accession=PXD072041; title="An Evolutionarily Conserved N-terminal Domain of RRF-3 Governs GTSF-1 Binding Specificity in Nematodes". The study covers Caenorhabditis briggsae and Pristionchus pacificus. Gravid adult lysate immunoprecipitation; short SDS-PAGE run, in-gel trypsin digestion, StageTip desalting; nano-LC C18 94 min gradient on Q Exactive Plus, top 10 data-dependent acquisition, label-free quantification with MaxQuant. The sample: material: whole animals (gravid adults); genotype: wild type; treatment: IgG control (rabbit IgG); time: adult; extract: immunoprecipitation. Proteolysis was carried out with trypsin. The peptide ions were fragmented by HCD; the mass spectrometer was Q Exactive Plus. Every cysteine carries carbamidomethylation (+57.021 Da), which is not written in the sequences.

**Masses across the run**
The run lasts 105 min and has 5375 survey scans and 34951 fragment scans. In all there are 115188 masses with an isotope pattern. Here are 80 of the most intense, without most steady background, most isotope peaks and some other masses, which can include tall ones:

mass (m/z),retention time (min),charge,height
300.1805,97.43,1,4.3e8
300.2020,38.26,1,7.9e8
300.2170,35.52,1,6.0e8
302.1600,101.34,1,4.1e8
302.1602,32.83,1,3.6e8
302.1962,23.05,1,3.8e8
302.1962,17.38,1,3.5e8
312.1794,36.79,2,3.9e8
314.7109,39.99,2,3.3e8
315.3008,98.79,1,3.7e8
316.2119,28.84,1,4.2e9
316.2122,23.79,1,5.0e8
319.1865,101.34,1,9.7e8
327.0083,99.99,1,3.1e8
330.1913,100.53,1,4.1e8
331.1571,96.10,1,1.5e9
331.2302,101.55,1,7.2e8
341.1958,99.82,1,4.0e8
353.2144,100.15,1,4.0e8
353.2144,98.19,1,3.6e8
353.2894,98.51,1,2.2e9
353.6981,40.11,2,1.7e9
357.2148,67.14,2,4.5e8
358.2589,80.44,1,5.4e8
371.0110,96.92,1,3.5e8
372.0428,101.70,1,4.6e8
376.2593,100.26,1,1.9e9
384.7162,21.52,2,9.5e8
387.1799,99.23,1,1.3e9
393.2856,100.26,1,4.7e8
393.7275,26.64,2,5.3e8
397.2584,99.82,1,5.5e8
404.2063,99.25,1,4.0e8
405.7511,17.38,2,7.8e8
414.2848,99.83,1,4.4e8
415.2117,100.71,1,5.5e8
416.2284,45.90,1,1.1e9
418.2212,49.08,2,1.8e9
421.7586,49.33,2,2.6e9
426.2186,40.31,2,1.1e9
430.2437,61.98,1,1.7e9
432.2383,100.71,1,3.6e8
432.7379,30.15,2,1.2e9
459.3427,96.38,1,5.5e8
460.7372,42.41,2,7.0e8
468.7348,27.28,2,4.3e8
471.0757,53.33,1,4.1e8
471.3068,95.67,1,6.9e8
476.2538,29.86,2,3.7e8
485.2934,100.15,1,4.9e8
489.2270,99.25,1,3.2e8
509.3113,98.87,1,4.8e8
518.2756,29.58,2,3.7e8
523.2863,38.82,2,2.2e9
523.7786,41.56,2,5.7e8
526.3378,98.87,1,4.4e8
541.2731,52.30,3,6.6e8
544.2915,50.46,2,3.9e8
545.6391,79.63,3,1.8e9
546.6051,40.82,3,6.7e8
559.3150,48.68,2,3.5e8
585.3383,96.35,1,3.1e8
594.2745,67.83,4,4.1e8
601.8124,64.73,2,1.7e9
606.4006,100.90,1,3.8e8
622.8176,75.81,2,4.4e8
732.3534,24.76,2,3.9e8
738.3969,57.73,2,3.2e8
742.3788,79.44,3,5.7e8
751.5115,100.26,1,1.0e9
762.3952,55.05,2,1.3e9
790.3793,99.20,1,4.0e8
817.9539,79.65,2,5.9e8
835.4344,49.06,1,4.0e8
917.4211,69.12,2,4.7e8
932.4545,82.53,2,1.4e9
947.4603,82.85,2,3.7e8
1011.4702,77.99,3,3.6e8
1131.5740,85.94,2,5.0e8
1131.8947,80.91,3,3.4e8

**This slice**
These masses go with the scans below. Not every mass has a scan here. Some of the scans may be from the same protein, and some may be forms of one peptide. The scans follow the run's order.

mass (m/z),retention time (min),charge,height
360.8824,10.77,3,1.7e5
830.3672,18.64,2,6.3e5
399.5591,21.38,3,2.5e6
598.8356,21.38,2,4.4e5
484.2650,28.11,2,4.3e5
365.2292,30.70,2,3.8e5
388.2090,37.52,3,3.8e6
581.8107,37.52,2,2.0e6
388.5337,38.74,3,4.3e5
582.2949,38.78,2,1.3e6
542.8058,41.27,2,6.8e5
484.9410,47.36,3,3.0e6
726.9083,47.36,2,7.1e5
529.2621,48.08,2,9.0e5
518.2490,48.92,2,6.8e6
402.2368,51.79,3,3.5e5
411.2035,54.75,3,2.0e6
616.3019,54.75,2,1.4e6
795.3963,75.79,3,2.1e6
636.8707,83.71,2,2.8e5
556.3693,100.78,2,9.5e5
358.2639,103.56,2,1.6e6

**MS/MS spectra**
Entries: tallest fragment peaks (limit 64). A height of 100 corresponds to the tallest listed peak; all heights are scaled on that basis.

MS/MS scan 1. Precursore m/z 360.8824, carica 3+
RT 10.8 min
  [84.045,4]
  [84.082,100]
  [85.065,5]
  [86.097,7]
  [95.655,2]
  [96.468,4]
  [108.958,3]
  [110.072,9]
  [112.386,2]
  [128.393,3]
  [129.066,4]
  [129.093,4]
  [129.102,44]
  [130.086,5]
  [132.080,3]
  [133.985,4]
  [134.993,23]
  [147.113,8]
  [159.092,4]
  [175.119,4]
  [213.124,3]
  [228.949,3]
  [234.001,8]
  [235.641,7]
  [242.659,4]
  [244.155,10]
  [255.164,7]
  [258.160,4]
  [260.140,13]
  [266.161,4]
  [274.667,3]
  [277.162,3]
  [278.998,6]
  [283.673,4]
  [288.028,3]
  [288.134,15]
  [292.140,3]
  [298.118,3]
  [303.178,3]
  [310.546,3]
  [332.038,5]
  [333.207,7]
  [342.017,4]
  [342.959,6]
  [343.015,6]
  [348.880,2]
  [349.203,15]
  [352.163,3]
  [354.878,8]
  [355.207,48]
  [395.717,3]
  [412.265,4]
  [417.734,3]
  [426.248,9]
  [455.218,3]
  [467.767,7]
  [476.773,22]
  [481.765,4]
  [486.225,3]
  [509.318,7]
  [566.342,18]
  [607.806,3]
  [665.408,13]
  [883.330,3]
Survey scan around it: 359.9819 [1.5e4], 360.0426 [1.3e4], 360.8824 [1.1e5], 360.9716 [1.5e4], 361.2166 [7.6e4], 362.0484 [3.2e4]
Peptide candidates:
1. KTWVGPHKK | 0.99
Identified fragments: 84.08 (immonium K-NH3), 110.07 (immonium H), 129.10 (y1-H2O+), 130.09 (y1-NH3+), 147.11 (y1+), 159.09 (immonium W), 213.12 (b2-NH3+), 255.16 (y4++), 283.67 (y5++), 292.14 (GPH internal), 333.21 (y6++), 354.88 (precursor-H2O+++), 355.21 (precursor-NH3+++), 412.27 (y3+), 417.73 (y7-NH3++), 426.25 (y7++), 467.77 (b8++), 476.77 (y8++), 509.32 (y4+), 566.34 (y5+), 665.41 (y6+)

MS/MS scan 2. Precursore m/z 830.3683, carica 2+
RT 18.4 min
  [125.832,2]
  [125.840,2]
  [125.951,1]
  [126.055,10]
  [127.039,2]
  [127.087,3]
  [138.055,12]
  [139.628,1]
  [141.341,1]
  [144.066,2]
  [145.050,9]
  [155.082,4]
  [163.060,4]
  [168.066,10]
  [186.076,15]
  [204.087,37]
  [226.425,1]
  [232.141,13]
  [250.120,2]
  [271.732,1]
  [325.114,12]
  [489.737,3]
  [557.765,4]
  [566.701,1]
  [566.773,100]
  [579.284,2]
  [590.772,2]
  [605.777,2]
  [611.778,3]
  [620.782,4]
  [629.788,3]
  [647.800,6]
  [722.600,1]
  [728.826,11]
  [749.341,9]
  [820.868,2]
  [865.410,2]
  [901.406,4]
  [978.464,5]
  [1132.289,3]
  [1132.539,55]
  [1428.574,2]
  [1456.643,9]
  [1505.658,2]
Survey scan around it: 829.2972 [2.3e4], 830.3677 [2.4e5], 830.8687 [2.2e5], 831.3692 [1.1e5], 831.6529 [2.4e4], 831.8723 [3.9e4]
Peptide candidates: unassigned

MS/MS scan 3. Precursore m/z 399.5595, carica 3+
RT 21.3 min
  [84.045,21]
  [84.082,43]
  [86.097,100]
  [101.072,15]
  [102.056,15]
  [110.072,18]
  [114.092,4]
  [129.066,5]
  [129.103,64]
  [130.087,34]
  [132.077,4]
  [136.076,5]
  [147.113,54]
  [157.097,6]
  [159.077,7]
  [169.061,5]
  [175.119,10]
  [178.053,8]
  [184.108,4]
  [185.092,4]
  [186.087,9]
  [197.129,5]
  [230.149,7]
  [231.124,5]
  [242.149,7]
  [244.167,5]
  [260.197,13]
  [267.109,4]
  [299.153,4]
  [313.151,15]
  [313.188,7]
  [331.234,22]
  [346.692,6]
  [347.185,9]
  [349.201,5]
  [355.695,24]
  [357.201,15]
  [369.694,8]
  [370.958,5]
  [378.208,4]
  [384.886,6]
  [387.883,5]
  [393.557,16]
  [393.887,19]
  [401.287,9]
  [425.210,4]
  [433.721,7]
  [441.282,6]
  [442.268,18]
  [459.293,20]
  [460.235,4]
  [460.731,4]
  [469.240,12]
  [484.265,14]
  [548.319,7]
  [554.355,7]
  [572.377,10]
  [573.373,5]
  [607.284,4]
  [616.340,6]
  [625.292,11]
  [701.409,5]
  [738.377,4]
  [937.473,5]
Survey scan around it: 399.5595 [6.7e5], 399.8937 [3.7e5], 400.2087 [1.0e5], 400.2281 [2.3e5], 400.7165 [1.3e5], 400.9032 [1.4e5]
Peptide candidates:
1. TKHEEIQALK | 0.99
Identified fragments: 84.05 (immonium E-H2O), 84.08 (immonium K-NH3), 86.10 (immonium L/I), 101.07 (immonium Q), 102.06 (immonium E), 110.07 (immonium H), 129.10 (y1-H2O+), 130.09 (y1-NH3+), 147.11 (y1+), 184.11 (b3++), 230.15 (b2+), 242.15 (IQ internal), 260.20 (y2+), 267.11 (HE internal), 313.15 (b5++), 313.19 (IQA internal), 331.23 (y3+), 349.20 (b3-H2O+), 369.69 (b6++), 393.56 (precursor-H2O+++), 393.89 (precursor-NH3+++), 425.21 (b7-NH3++), 433.72 (b7++), 441.28 (y4-H2O+), 442.27 (y4-NH3+), 459.29 (y4+), 460.24 (b8-H2O++), 460.73 (b8-NH3++), 469.24 (b8++), 484.27 (y8++), 572.38 (y5+), 607.28 (b5-H2O+), 625.29 (b5+), 738.38 (b6+), 937.47 (b8+)

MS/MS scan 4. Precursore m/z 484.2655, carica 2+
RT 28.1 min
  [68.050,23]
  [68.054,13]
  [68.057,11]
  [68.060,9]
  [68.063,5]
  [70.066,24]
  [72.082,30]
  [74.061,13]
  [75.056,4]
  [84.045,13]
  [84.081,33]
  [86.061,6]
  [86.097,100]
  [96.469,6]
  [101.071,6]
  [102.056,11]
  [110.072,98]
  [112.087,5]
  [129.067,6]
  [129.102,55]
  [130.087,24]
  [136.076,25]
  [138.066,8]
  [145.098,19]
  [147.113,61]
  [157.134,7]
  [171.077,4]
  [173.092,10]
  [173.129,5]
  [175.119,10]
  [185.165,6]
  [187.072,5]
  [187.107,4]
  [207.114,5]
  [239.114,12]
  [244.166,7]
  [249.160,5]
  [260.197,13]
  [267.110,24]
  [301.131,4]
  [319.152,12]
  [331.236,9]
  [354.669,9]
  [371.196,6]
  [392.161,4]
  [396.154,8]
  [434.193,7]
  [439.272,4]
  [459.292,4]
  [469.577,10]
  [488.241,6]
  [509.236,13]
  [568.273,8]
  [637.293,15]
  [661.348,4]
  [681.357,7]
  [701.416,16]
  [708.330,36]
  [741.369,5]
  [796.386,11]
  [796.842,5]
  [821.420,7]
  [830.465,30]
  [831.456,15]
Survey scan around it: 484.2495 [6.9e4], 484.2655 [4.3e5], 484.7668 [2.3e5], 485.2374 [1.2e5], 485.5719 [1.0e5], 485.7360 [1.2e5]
Against scan 3, this peptide measures about 229.14 Da lighter. Shared peaks include that scan's y1+, y2+, y3+ and y4+. Shifted by that mass, divided by the ion's charge: scan 3's b5+ to 396.15 (b3+ here), b6+ to 509.24 (b4+ here), b7++ to 319.15 (b5++ here), b8+ to 708.33 (b6+ here), b8++ to 354.67 (b6++ here).
Peptide candidates:
1. HEEIQALK | 0.99
Identified fragments: 84.05 (immonium E-H2O), 84.08 (immonium K-NH3), 86.10 (immonium L/I), 101.07 (immonium Q), 102.06 (immonium E), 110.07 (immonium H), 129.10 (y1-H2O+), 130.09 (y1-NH3+), 147.11 (y1+), 239.11 (a2+), 260.20 (y2+), 267.11 (b2+), 319.15 (b5++), 331.24 (y3+), 354.67 (b6++), 371.20 (EIQ internal), 396.15 (b3+), 459.29 (y4+), 509.24 (b4+), 637.29 (b5+), 701.42 (y6+), 708.33 (b6+), 821.42 (b7+), 830.47 (y7+)

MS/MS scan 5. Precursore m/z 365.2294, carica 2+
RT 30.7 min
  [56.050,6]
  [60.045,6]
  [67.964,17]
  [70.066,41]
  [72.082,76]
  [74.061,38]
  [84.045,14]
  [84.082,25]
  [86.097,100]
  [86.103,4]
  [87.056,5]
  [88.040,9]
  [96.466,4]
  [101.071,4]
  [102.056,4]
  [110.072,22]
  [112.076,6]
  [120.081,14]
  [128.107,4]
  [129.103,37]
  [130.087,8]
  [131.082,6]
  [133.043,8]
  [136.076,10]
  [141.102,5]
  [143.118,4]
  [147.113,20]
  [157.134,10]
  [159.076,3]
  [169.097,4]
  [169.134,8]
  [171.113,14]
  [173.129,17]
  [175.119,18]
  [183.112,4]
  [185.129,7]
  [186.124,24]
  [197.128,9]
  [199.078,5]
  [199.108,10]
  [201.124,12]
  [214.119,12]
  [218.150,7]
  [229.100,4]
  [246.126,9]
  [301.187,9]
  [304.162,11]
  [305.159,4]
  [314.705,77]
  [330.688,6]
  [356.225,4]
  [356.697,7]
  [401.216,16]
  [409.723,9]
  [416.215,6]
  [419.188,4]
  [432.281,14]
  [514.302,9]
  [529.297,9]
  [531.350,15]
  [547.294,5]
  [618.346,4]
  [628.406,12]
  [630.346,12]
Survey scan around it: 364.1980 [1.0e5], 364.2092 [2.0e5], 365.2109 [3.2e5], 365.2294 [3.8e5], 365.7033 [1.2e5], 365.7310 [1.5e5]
Peptide candidates:
1. TPAISLK | 0.30
2. TPVTAIK | 0.30
Identified fragments (top candidate): 60.05 (immonium S), 70.07 (immonium P), 74.06 (a1+), 84.08 (immonium K-NH3), 86.10 (immonium L/I), 129.10 (y1-H2O+), 130.09 (y1-NH3+), 147.11 (y1+), 171.11 (a2+), 199.11 (b2+), 314.71 (y6++), 356.23 (precursor-H2O++), 531.35 (y5+), 628.41 (y6+)

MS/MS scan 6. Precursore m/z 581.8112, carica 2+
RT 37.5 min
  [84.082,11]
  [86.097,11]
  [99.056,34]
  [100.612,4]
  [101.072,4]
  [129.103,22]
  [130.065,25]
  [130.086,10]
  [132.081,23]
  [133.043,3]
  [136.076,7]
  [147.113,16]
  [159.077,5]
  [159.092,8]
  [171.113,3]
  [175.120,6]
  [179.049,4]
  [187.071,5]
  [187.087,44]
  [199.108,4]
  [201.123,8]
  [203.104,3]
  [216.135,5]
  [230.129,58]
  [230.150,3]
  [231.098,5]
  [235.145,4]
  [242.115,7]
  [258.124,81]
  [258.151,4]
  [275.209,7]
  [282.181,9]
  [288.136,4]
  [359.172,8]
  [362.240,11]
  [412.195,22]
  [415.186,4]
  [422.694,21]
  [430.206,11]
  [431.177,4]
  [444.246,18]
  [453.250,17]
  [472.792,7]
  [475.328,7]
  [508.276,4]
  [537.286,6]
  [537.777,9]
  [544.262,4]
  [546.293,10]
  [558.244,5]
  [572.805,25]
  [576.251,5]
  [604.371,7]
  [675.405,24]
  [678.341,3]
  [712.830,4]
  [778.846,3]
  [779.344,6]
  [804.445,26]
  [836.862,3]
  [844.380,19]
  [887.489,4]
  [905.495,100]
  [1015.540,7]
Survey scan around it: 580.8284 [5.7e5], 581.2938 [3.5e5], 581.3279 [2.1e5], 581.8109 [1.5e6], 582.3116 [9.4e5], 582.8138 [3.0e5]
Peptide candidates:
1. AWTEAEISKK | 0.99
Identified fragments: 84.08 (immonium K-NH3), 86.10 (immonium L/I), 129.10 (y1-H2O+), 130.09 (y1-NH3+), 147.11 (y1+), 159.09 (immonium W), 201.12 (IS internal), 203.10 (TE-CO internal), 216.14 (SK internal), 230.13 (a2+), 231.10 (TE internal), 258.12 (b2+), 275.21 (y2+), 288.14 (WT internal), 359.17 (b3+), 362.24 (y3+), 431.18 (TEAE internal), 444.25 (y8-H2O++), 453.25 (y8++), 475.33 (y4+), 537.29 (y9-H2O++), 537.78 (y9-NH3++), 546.29 (y9++), 572.81 (precursor-H2O++), 604.37 (y5+), 675.41 (y6+), 804.45 (y7+), 887.49 (y8-H2O+), 905.50 (y8+)

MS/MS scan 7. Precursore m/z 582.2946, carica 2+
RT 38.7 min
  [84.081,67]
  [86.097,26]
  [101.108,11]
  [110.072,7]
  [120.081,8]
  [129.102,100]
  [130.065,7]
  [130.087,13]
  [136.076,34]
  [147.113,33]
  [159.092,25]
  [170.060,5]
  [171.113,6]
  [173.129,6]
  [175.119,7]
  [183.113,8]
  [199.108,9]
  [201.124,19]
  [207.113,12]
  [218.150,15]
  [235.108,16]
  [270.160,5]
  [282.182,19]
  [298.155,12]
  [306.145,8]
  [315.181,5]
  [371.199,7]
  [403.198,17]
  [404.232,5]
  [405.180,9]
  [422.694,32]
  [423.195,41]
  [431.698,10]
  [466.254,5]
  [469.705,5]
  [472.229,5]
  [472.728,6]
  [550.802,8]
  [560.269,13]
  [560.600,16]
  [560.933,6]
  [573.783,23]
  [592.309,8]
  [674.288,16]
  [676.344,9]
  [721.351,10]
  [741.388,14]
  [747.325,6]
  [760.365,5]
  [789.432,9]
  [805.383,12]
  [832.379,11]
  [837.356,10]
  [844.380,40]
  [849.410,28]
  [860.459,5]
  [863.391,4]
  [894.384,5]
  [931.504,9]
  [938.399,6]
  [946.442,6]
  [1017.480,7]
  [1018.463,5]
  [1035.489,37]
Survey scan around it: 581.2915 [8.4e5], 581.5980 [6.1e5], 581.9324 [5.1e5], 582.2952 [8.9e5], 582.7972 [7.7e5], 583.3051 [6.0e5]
Peptide candidates:
1. KWQESTWAK | 0.99
Identified fragments: 84.08 (immonium K-NH3), 101.11 (a1+), 129.10 (y1-H2O+), 130.09 (y1-NH3+), 147.11 (y1+), 159.09 (immonium W), 201.12 (y2-NH3+), 218.15 (y2+), 298.16 (b2-NH3+), 315.18 (b2+), 404.23 (y3+), 573.78 (precursor-NH3++), 592.31 (y5+), 721.35 (y6+), 760.37 (b6+), 832.38 (y7-NH3+), 849.41 (y7+), 946.44 (b7+), 1017.48 (b8+), 1018.46 (y8-NH3+), 1035.49 (y8+)

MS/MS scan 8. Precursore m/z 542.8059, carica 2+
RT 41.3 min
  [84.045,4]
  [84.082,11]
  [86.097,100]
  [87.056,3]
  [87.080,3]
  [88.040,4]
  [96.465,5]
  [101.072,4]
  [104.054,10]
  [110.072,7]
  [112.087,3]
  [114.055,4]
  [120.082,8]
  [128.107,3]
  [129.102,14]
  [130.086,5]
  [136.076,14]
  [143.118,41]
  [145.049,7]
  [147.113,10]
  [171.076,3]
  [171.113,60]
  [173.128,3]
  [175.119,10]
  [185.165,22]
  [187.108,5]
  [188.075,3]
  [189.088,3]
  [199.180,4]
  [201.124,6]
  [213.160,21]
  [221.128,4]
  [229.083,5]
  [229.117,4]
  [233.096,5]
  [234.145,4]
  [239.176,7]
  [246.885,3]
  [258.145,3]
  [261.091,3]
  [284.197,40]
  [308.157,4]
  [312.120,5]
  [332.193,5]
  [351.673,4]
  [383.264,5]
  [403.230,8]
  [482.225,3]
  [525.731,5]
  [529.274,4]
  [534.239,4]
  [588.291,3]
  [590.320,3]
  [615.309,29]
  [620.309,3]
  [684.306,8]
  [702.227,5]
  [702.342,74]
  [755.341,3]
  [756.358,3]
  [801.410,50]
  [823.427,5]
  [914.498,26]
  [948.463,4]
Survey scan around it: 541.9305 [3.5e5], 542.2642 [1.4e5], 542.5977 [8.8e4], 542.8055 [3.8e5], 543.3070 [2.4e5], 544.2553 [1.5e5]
Peptide candidates:
1. AVIVSPDAGGAK | 0.90
Identified fragments: 84.08 (immonium K-NH3), 86.10 (immonium L/I), 88.04 (immonium D), 129.10 (y1-H2O+), 130.09 (y1-NH3+), 143.12 (a2+), 147.11 (y1+), 171.11 (b2+), 185.17 (VI-CO internal), 187.11 (VS internal), 201.12 (y2-NH3+), 213.16 (VI internal), 258.15 (y3-NH3+), 284.20 (b3+), 308.16 (y7++), 332.19 (y4+), 351.67 (y8++), 383.26 (b4+), 403.23 (y5+), 615.31 (y7+), 702.34 (y8+), 801.41 (y9+), 914.50 (y10+)

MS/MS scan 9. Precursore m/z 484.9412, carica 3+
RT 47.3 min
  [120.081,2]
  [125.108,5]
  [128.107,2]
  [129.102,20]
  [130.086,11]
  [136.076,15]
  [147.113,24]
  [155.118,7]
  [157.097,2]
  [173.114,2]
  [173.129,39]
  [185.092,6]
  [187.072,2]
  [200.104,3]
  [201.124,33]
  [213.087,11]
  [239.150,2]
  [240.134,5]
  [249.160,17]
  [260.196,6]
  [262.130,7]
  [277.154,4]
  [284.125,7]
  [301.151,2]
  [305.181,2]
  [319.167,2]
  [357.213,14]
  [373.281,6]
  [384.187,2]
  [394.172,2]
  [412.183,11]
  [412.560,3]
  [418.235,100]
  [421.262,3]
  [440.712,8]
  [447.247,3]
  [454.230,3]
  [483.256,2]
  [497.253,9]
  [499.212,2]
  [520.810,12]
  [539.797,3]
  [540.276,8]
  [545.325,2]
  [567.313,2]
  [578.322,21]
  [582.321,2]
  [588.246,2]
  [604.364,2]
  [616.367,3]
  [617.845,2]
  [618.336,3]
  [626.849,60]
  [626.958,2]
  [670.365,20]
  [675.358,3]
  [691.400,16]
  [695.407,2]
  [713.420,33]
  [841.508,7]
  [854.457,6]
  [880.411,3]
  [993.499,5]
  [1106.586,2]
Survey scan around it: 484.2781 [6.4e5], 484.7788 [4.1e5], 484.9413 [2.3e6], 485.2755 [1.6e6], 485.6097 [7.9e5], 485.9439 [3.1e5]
Peptide candidates:
1. LSPDAQKPAGDIIK | 0.99
Identified fragments: 129.10 (y1-H2O+), 130.09 (y1-NH3+), 147.11 (y1+), 157.10 (SP-CO internal), 173.13 (a2+), 185.09 (SP internal), 187.07 (DA internal), 200.10 (AQ internal), 201.12 (b2+), 213.09 (PD internal), 260.20 (y2+), 284.13 (PDA internal), 357.21 (y7++), 373.28 (y3+), 412.18 (PDAQ internal), 418.24 (y12+++), 421.26 (y8++), 447.25 (y13+++), 454.23 (PAGDI internal), 483.26 (b10++), 520.81 (y10++), 540.28 (PDAQK internal), 545.33 (y5+), 567.31 (PAGDII internal), 578.32 (y11++), 616.37 (y6+), 617.85 (y12-H2O++), 618.34 (y12-NH3++), 626.85 (y12++), 670.37 (y13++), 695.41 (y7-H2O+), 713.42 (y7+), 841.51 (y8+)

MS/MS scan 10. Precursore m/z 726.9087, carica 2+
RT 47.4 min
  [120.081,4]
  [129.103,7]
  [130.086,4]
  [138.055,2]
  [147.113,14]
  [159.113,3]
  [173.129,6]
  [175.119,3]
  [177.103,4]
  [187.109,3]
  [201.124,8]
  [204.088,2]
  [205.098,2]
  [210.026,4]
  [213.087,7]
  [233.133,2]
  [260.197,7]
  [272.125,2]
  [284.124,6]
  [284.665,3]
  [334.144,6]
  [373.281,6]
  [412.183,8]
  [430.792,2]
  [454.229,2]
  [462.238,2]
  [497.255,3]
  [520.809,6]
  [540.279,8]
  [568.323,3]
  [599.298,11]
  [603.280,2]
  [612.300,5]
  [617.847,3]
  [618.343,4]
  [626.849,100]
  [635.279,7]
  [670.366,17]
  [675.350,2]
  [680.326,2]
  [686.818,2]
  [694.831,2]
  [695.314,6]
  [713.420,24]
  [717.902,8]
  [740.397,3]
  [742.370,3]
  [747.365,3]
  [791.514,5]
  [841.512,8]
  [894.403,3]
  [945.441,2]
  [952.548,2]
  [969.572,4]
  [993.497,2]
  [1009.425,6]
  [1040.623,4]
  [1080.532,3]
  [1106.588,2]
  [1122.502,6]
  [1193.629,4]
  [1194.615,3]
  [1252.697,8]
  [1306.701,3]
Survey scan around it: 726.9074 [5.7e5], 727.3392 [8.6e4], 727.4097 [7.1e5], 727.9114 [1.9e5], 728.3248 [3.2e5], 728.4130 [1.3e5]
Same neutral mass as scan 9, in a different charge state and at about the same time. Recurring here: scan 9's y1+, y2+, y3+, y7+, y8+, y10++, y12++ and y13++.
Peptide candidates:
1. LSPDAQKPAGDIIK | 0.99
Identified fragments: 129.10 (y1-H2O+), 130.09 (y1-NH3+), 147.11 (y1+), 173.13 (a2+), 201.12 (b2+), 213.09 (PD internal), 260.20 (y2+), 284.12 (PDA internal), 373.28 (y3+), 412.18 (PDAQ internal), 454.23 (PAGDI internal), 520.81 (y10++), 540.28 (PDAQK internal), 612.30 (b6+), 617.85 (y12-H2O++), 618.34 (y12-H2O++ isotope), 626.85 (y12++), 670.37 (y13++), 713.42 (y7+), 717.90 (precursor-H2O++), 740.40 (b7+), 841.51 (y8+), 952.55 (y9-NH3+), 969.57 (y9+), 1080.53 (b11+), 1252.70 (y12+), 1306.70 (b13+)

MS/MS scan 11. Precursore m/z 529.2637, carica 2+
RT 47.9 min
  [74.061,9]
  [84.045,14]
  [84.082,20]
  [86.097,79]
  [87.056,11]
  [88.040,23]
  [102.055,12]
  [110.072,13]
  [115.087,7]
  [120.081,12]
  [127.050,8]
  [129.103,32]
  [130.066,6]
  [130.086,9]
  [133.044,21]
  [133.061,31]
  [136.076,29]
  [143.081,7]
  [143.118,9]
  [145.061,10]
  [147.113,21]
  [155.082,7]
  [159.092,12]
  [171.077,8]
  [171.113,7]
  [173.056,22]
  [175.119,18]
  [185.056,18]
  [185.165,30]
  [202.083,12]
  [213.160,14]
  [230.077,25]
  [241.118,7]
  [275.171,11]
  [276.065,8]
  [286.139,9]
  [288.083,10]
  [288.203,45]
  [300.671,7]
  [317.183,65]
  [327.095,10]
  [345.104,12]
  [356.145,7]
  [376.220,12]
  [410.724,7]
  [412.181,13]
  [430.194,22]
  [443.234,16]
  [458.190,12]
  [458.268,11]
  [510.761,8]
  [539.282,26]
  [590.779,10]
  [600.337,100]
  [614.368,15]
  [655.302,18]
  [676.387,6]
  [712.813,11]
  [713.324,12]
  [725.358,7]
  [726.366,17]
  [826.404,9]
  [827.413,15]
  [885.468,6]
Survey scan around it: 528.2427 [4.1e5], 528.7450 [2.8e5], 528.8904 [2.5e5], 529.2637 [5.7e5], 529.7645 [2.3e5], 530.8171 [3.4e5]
Peptide candidates:
1. GDDGLEPVQK | 0.95
Identified fragments: 84.05 (immonium E-H2O), 84.08 (immonium K-NH3), 86.10 (immonium L/I), 88.04 (immonium D), 102.06 (immonium E), 129.10 (y1-H2O+), 130.09 (y1-NH3+), 145.06 (a2+), 147.11 (y1+), 173.06 (b2+), 275.17 (y2+), 286.14 (DGL internal), 288.08 (b3+), 300.67 (y5++), 327.10 (b4-H2O+), 345.10 (b4+), 430.19 (a5+), 443.23 (y8++), 458.19 (b5+), 600.34 (y5+), 885.47 (y8+)

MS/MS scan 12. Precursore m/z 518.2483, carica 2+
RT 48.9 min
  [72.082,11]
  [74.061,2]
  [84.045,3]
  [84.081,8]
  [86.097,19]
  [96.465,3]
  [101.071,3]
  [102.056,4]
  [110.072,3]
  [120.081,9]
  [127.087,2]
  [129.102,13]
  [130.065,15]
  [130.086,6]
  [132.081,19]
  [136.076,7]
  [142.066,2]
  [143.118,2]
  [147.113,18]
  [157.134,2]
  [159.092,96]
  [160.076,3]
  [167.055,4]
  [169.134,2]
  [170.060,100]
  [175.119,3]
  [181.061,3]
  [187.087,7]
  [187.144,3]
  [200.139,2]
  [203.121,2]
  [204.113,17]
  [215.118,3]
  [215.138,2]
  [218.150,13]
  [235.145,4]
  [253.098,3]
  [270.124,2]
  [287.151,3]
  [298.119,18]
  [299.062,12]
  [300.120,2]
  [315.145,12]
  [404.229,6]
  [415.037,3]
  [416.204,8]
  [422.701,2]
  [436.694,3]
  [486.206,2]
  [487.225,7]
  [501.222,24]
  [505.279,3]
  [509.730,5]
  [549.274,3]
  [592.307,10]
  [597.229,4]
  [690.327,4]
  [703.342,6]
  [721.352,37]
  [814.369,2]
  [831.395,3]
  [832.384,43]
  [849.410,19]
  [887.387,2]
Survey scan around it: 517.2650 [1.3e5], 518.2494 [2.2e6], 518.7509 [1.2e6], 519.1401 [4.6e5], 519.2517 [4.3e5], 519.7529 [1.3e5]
Relative to scan 7, the neutral mass is about 128.09 Da lighter. The peaks in common include that scan's y1+, y2+, y3+, y5+, y6+ and y7+.
Peptide candidates:
1. WQESTWAK | 0.99
Identified fragments: 74.06 (immonium T), 84.05 (immonium E-H2O), 84.08 (immonium K-NH3), 101.07 (immonium Q), 102.06 (immonium E), 129.10 (y1-H2O+), 130.09 (y1-NH3+), 147.11 (y1+), 159.09 (immonium W), 200.14 (y2-H2O+), 218.15 (y2+), 287.15 (a2+), 298.12 (b2-NH3+), 315.15 (b2+), 404.23 (y3+), 416.20 (y7-H2O++), 505.28 (y4+), 509.73 (precursor-NH3++), 592.31 (y5+), 703.34 (y6-H2O+), 721.35 (y6+), 831.40 (y7-H2O+), 832.38 (y7-NH3+), 849.41 (y7+)

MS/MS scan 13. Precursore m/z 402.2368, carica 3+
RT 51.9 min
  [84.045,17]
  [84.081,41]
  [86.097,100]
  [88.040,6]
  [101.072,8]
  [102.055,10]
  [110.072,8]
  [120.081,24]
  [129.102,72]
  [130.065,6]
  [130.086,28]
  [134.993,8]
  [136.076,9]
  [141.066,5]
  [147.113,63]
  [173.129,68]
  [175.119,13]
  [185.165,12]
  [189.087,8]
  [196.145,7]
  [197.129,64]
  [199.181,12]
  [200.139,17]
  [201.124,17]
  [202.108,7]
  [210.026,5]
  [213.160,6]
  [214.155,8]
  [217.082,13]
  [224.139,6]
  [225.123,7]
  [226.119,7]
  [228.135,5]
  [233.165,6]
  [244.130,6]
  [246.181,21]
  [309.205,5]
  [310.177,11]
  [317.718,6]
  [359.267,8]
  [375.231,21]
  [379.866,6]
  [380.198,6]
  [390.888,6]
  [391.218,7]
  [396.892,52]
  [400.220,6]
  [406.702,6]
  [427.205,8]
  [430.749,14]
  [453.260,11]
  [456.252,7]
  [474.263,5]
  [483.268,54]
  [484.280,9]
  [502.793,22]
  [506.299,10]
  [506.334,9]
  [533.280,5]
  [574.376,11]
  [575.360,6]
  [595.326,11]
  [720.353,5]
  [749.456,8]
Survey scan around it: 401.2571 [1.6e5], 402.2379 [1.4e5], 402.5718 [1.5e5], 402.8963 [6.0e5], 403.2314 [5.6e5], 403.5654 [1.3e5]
Peptide candidates:
1. SIVGDKVPVYK | 0.99
Identified fragments: 84.08 (immonium K-NH3), 86.10 (immonium L/I), 88.04 (immonium D), 129.10 (y1-H2O+), 130.09 (y1-NH3+), 136.08 (immonium Y), 147.11 (y1+), 173.13 (a2+), 201.12 (b2+), 310.18 (y2+), 400.22 (VGDK internal), 453.26 (y8++), 502.79 (y9++), 506.30 (y4+)

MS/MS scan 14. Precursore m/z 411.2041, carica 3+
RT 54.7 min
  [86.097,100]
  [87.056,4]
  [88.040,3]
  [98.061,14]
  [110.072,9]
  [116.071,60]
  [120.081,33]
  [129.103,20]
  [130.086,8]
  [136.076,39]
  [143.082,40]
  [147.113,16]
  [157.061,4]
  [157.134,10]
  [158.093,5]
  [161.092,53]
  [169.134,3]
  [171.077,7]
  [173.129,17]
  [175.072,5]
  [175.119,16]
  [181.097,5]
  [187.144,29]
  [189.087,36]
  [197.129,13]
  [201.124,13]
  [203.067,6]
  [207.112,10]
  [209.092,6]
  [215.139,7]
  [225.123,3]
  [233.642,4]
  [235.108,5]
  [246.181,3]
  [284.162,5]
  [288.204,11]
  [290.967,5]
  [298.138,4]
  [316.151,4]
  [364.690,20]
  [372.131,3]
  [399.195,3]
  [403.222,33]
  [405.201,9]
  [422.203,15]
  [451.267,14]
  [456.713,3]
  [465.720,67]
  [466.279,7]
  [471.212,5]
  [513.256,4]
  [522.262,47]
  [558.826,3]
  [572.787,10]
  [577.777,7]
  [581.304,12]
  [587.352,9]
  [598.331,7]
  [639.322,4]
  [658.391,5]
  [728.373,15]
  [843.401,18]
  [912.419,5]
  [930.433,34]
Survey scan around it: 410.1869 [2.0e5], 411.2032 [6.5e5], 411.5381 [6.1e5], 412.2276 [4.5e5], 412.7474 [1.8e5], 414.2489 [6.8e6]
Peptide candidates:
1. STLSDFDRYK | 0.99
Identified fragments: 86.10 (immonium L/I), 88.04 (immonium D), 120.08 (immonium F), 129.10 (y1-H2O+), 130.09 (y1-NH3+), 136.08 (immonium Y), 147.11 (y1+), 161.09 (a2+), 171.08 (b2-H2O+), 173.13 (LS-CO internal), 175.07 (SD-CO internal), 187.14 (TL-CO internal), 189.09 (b2+), 197.13 (TL-H2O internal), 201.12 (LS internal), 203.07 (SD internal), 215.14 (TL internal), 233.64 (y3++), 284.16 (b3-H2O+), 298.14 (LSD-H2O internal), 316.15 (LSD internal), 364.69 (y5++), 405.20 (precursor-H2O+++), 422.20 (y6++), 456.71 (y7-H2O++), 465.72 (y7++), 466.28 (y3+), 513.26 (y8-H2O++), 522.26 (y8++), 572.79 (y9++), 581.30 (y4+), 728.37 (y5+), 843.40 (y6+), 912.42 (y7-H2O+), 930.43 (y7+)

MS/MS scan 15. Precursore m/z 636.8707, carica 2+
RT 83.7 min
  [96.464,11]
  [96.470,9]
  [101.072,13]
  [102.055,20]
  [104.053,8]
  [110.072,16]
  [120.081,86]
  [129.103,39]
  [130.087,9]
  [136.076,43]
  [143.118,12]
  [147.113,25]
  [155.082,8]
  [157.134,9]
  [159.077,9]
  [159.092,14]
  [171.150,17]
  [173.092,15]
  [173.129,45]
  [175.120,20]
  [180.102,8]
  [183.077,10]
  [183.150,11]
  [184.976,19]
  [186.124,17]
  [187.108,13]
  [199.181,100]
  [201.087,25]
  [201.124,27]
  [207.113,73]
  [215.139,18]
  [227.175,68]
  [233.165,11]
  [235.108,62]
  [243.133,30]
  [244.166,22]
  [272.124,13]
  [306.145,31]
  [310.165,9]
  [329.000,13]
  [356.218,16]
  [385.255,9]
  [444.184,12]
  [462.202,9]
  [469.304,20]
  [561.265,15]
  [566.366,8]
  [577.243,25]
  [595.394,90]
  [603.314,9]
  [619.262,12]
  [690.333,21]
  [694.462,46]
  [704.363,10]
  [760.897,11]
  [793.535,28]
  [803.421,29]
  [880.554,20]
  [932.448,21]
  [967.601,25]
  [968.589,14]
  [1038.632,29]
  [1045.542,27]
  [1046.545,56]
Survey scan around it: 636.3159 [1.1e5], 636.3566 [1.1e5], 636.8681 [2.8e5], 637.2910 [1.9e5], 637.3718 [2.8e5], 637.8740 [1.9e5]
Peptide candidates:
1. SFASSVVPLPIR | 0.99
Identified fragments: 120.08 (immonium F), 175.12 (y1+), 207.11 (a2+), 235.11 (b2+), 306.15 (b3+), 385.26 (y3+), 462.20 (b5-H2O+), 561.27 (b6-H2O+), 595.39 (y5+), 694.46 (y6+), 793.54 (y7+), 880.55 (y8+), 967.60 (y9+), 1038.63 (y10+)

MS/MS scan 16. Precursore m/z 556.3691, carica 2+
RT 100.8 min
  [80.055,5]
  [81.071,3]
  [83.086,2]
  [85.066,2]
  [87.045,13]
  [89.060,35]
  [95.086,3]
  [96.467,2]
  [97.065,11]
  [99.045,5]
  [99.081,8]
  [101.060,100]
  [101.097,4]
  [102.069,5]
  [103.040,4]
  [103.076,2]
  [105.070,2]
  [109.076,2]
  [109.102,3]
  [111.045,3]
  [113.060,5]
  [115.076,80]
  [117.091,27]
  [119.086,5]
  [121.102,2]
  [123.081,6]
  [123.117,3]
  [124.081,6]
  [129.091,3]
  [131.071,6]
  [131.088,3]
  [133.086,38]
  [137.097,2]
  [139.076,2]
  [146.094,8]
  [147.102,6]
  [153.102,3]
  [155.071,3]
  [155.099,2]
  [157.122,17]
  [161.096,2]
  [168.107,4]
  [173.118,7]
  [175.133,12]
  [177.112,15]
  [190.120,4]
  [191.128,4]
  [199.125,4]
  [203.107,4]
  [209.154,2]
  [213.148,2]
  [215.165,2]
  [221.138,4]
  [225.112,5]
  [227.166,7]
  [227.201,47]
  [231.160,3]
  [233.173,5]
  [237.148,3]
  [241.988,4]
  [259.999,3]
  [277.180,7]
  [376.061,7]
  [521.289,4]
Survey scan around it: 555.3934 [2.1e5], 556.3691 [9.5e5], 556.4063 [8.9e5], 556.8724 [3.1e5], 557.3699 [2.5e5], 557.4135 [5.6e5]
Peptide candidates: no reliable match

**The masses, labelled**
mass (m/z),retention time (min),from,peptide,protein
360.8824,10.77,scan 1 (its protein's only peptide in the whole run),KTWVGPHKK,Uncharacterized protein (A0A454Y7G4) (rests on one peptide)
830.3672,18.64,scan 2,not assigned,-
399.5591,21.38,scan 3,TKHEEIQALK,Uncharacterized protein (A0A2A6C1K2)
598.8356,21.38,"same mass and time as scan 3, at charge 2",TKHEEIQALK,Uncharacterized protein (A0A2A6C1K2)
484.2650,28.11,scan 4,HEEIQALK,Uncharacterized protein (A0A2A6C1K2)
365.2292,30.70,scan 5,TPAISLK (only a guess),-
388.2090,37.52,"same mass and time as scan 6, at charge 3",AWTEAEISKK,Large ribosomal subunit protein eL14 (A0A2A6BU50)
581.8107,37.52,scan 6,AWTEAEISKK,Large ribosomal subunit protein eL14 (A0A2A6BU50)
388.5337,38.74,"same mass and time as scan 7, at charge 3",KWQESTWAK,Large ribosomal subunit protein eL14 (A0A2A6BU50)
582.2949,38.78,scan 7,KWQESTWAK,Large ribosomal subunit protein eL14 (A0A2A6BU50)
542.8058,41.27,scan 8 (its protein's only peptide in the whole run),AVIVSPDAGGAK,ribose-phosphate diphosphokinase (A0A2A6C8Z2) (rests on one peptide)
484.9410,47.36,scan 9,LSPDAQKPAGDIIK,Uncharacterized protein (A0A2A6C1K2)
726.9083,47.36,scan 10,LSPDAQKPAGDIIK,Uncharacterized protein (A0A2A6C1K2)
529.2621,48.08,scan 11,GDDGLEPVQK,DNA mismatch repair proteins mutS family domain-containing protein (A0A8R1YIL4)
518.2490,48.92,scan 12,WQESTWAK,Large ribosomal subunit protein eL14 (A0A2A6BU50)
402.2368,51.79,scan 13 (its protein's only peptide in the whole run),SIVGDKVPVYK,Beta-lactamase-like protein 2 homolog (A0A2A6BFT7) (rests on one peptide)
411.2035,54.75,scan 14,STLSDFDRYK,Large ribosomal subunit protein eL14 (A0A2A6BU50)
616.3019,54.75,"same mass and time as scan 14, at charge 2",STLSDFDRYK,Large ribosomal subunit protein eL14 (A0A2A6BU50)
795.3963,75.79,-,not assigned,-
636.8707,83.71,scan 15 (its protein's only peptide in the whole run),SFASSVVPLPIR,Pleiotropic regulator 1 (A0A2A6C175) (rests on one peptide)
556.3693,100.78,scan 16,not assigned,-
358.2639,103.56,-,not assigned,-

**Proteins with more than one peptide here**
- Scans 3, 4, 9 and 10: 3 peptides of Uncharacterized protein (WBGene00098365, A0A2A6C1K2, Pristionchus pacificus). These scans cover residues 75-88 and 98-107 of its 133 residues.
- Scans 6, 7, 12 and 14: 4 peptides of Large ribosomal subunit protein eL14 (WBGene00205731, A0A2A6BU50, Pristionchus pacificus). These scans cover residues 77-94 and 103-112 of its 138 residues.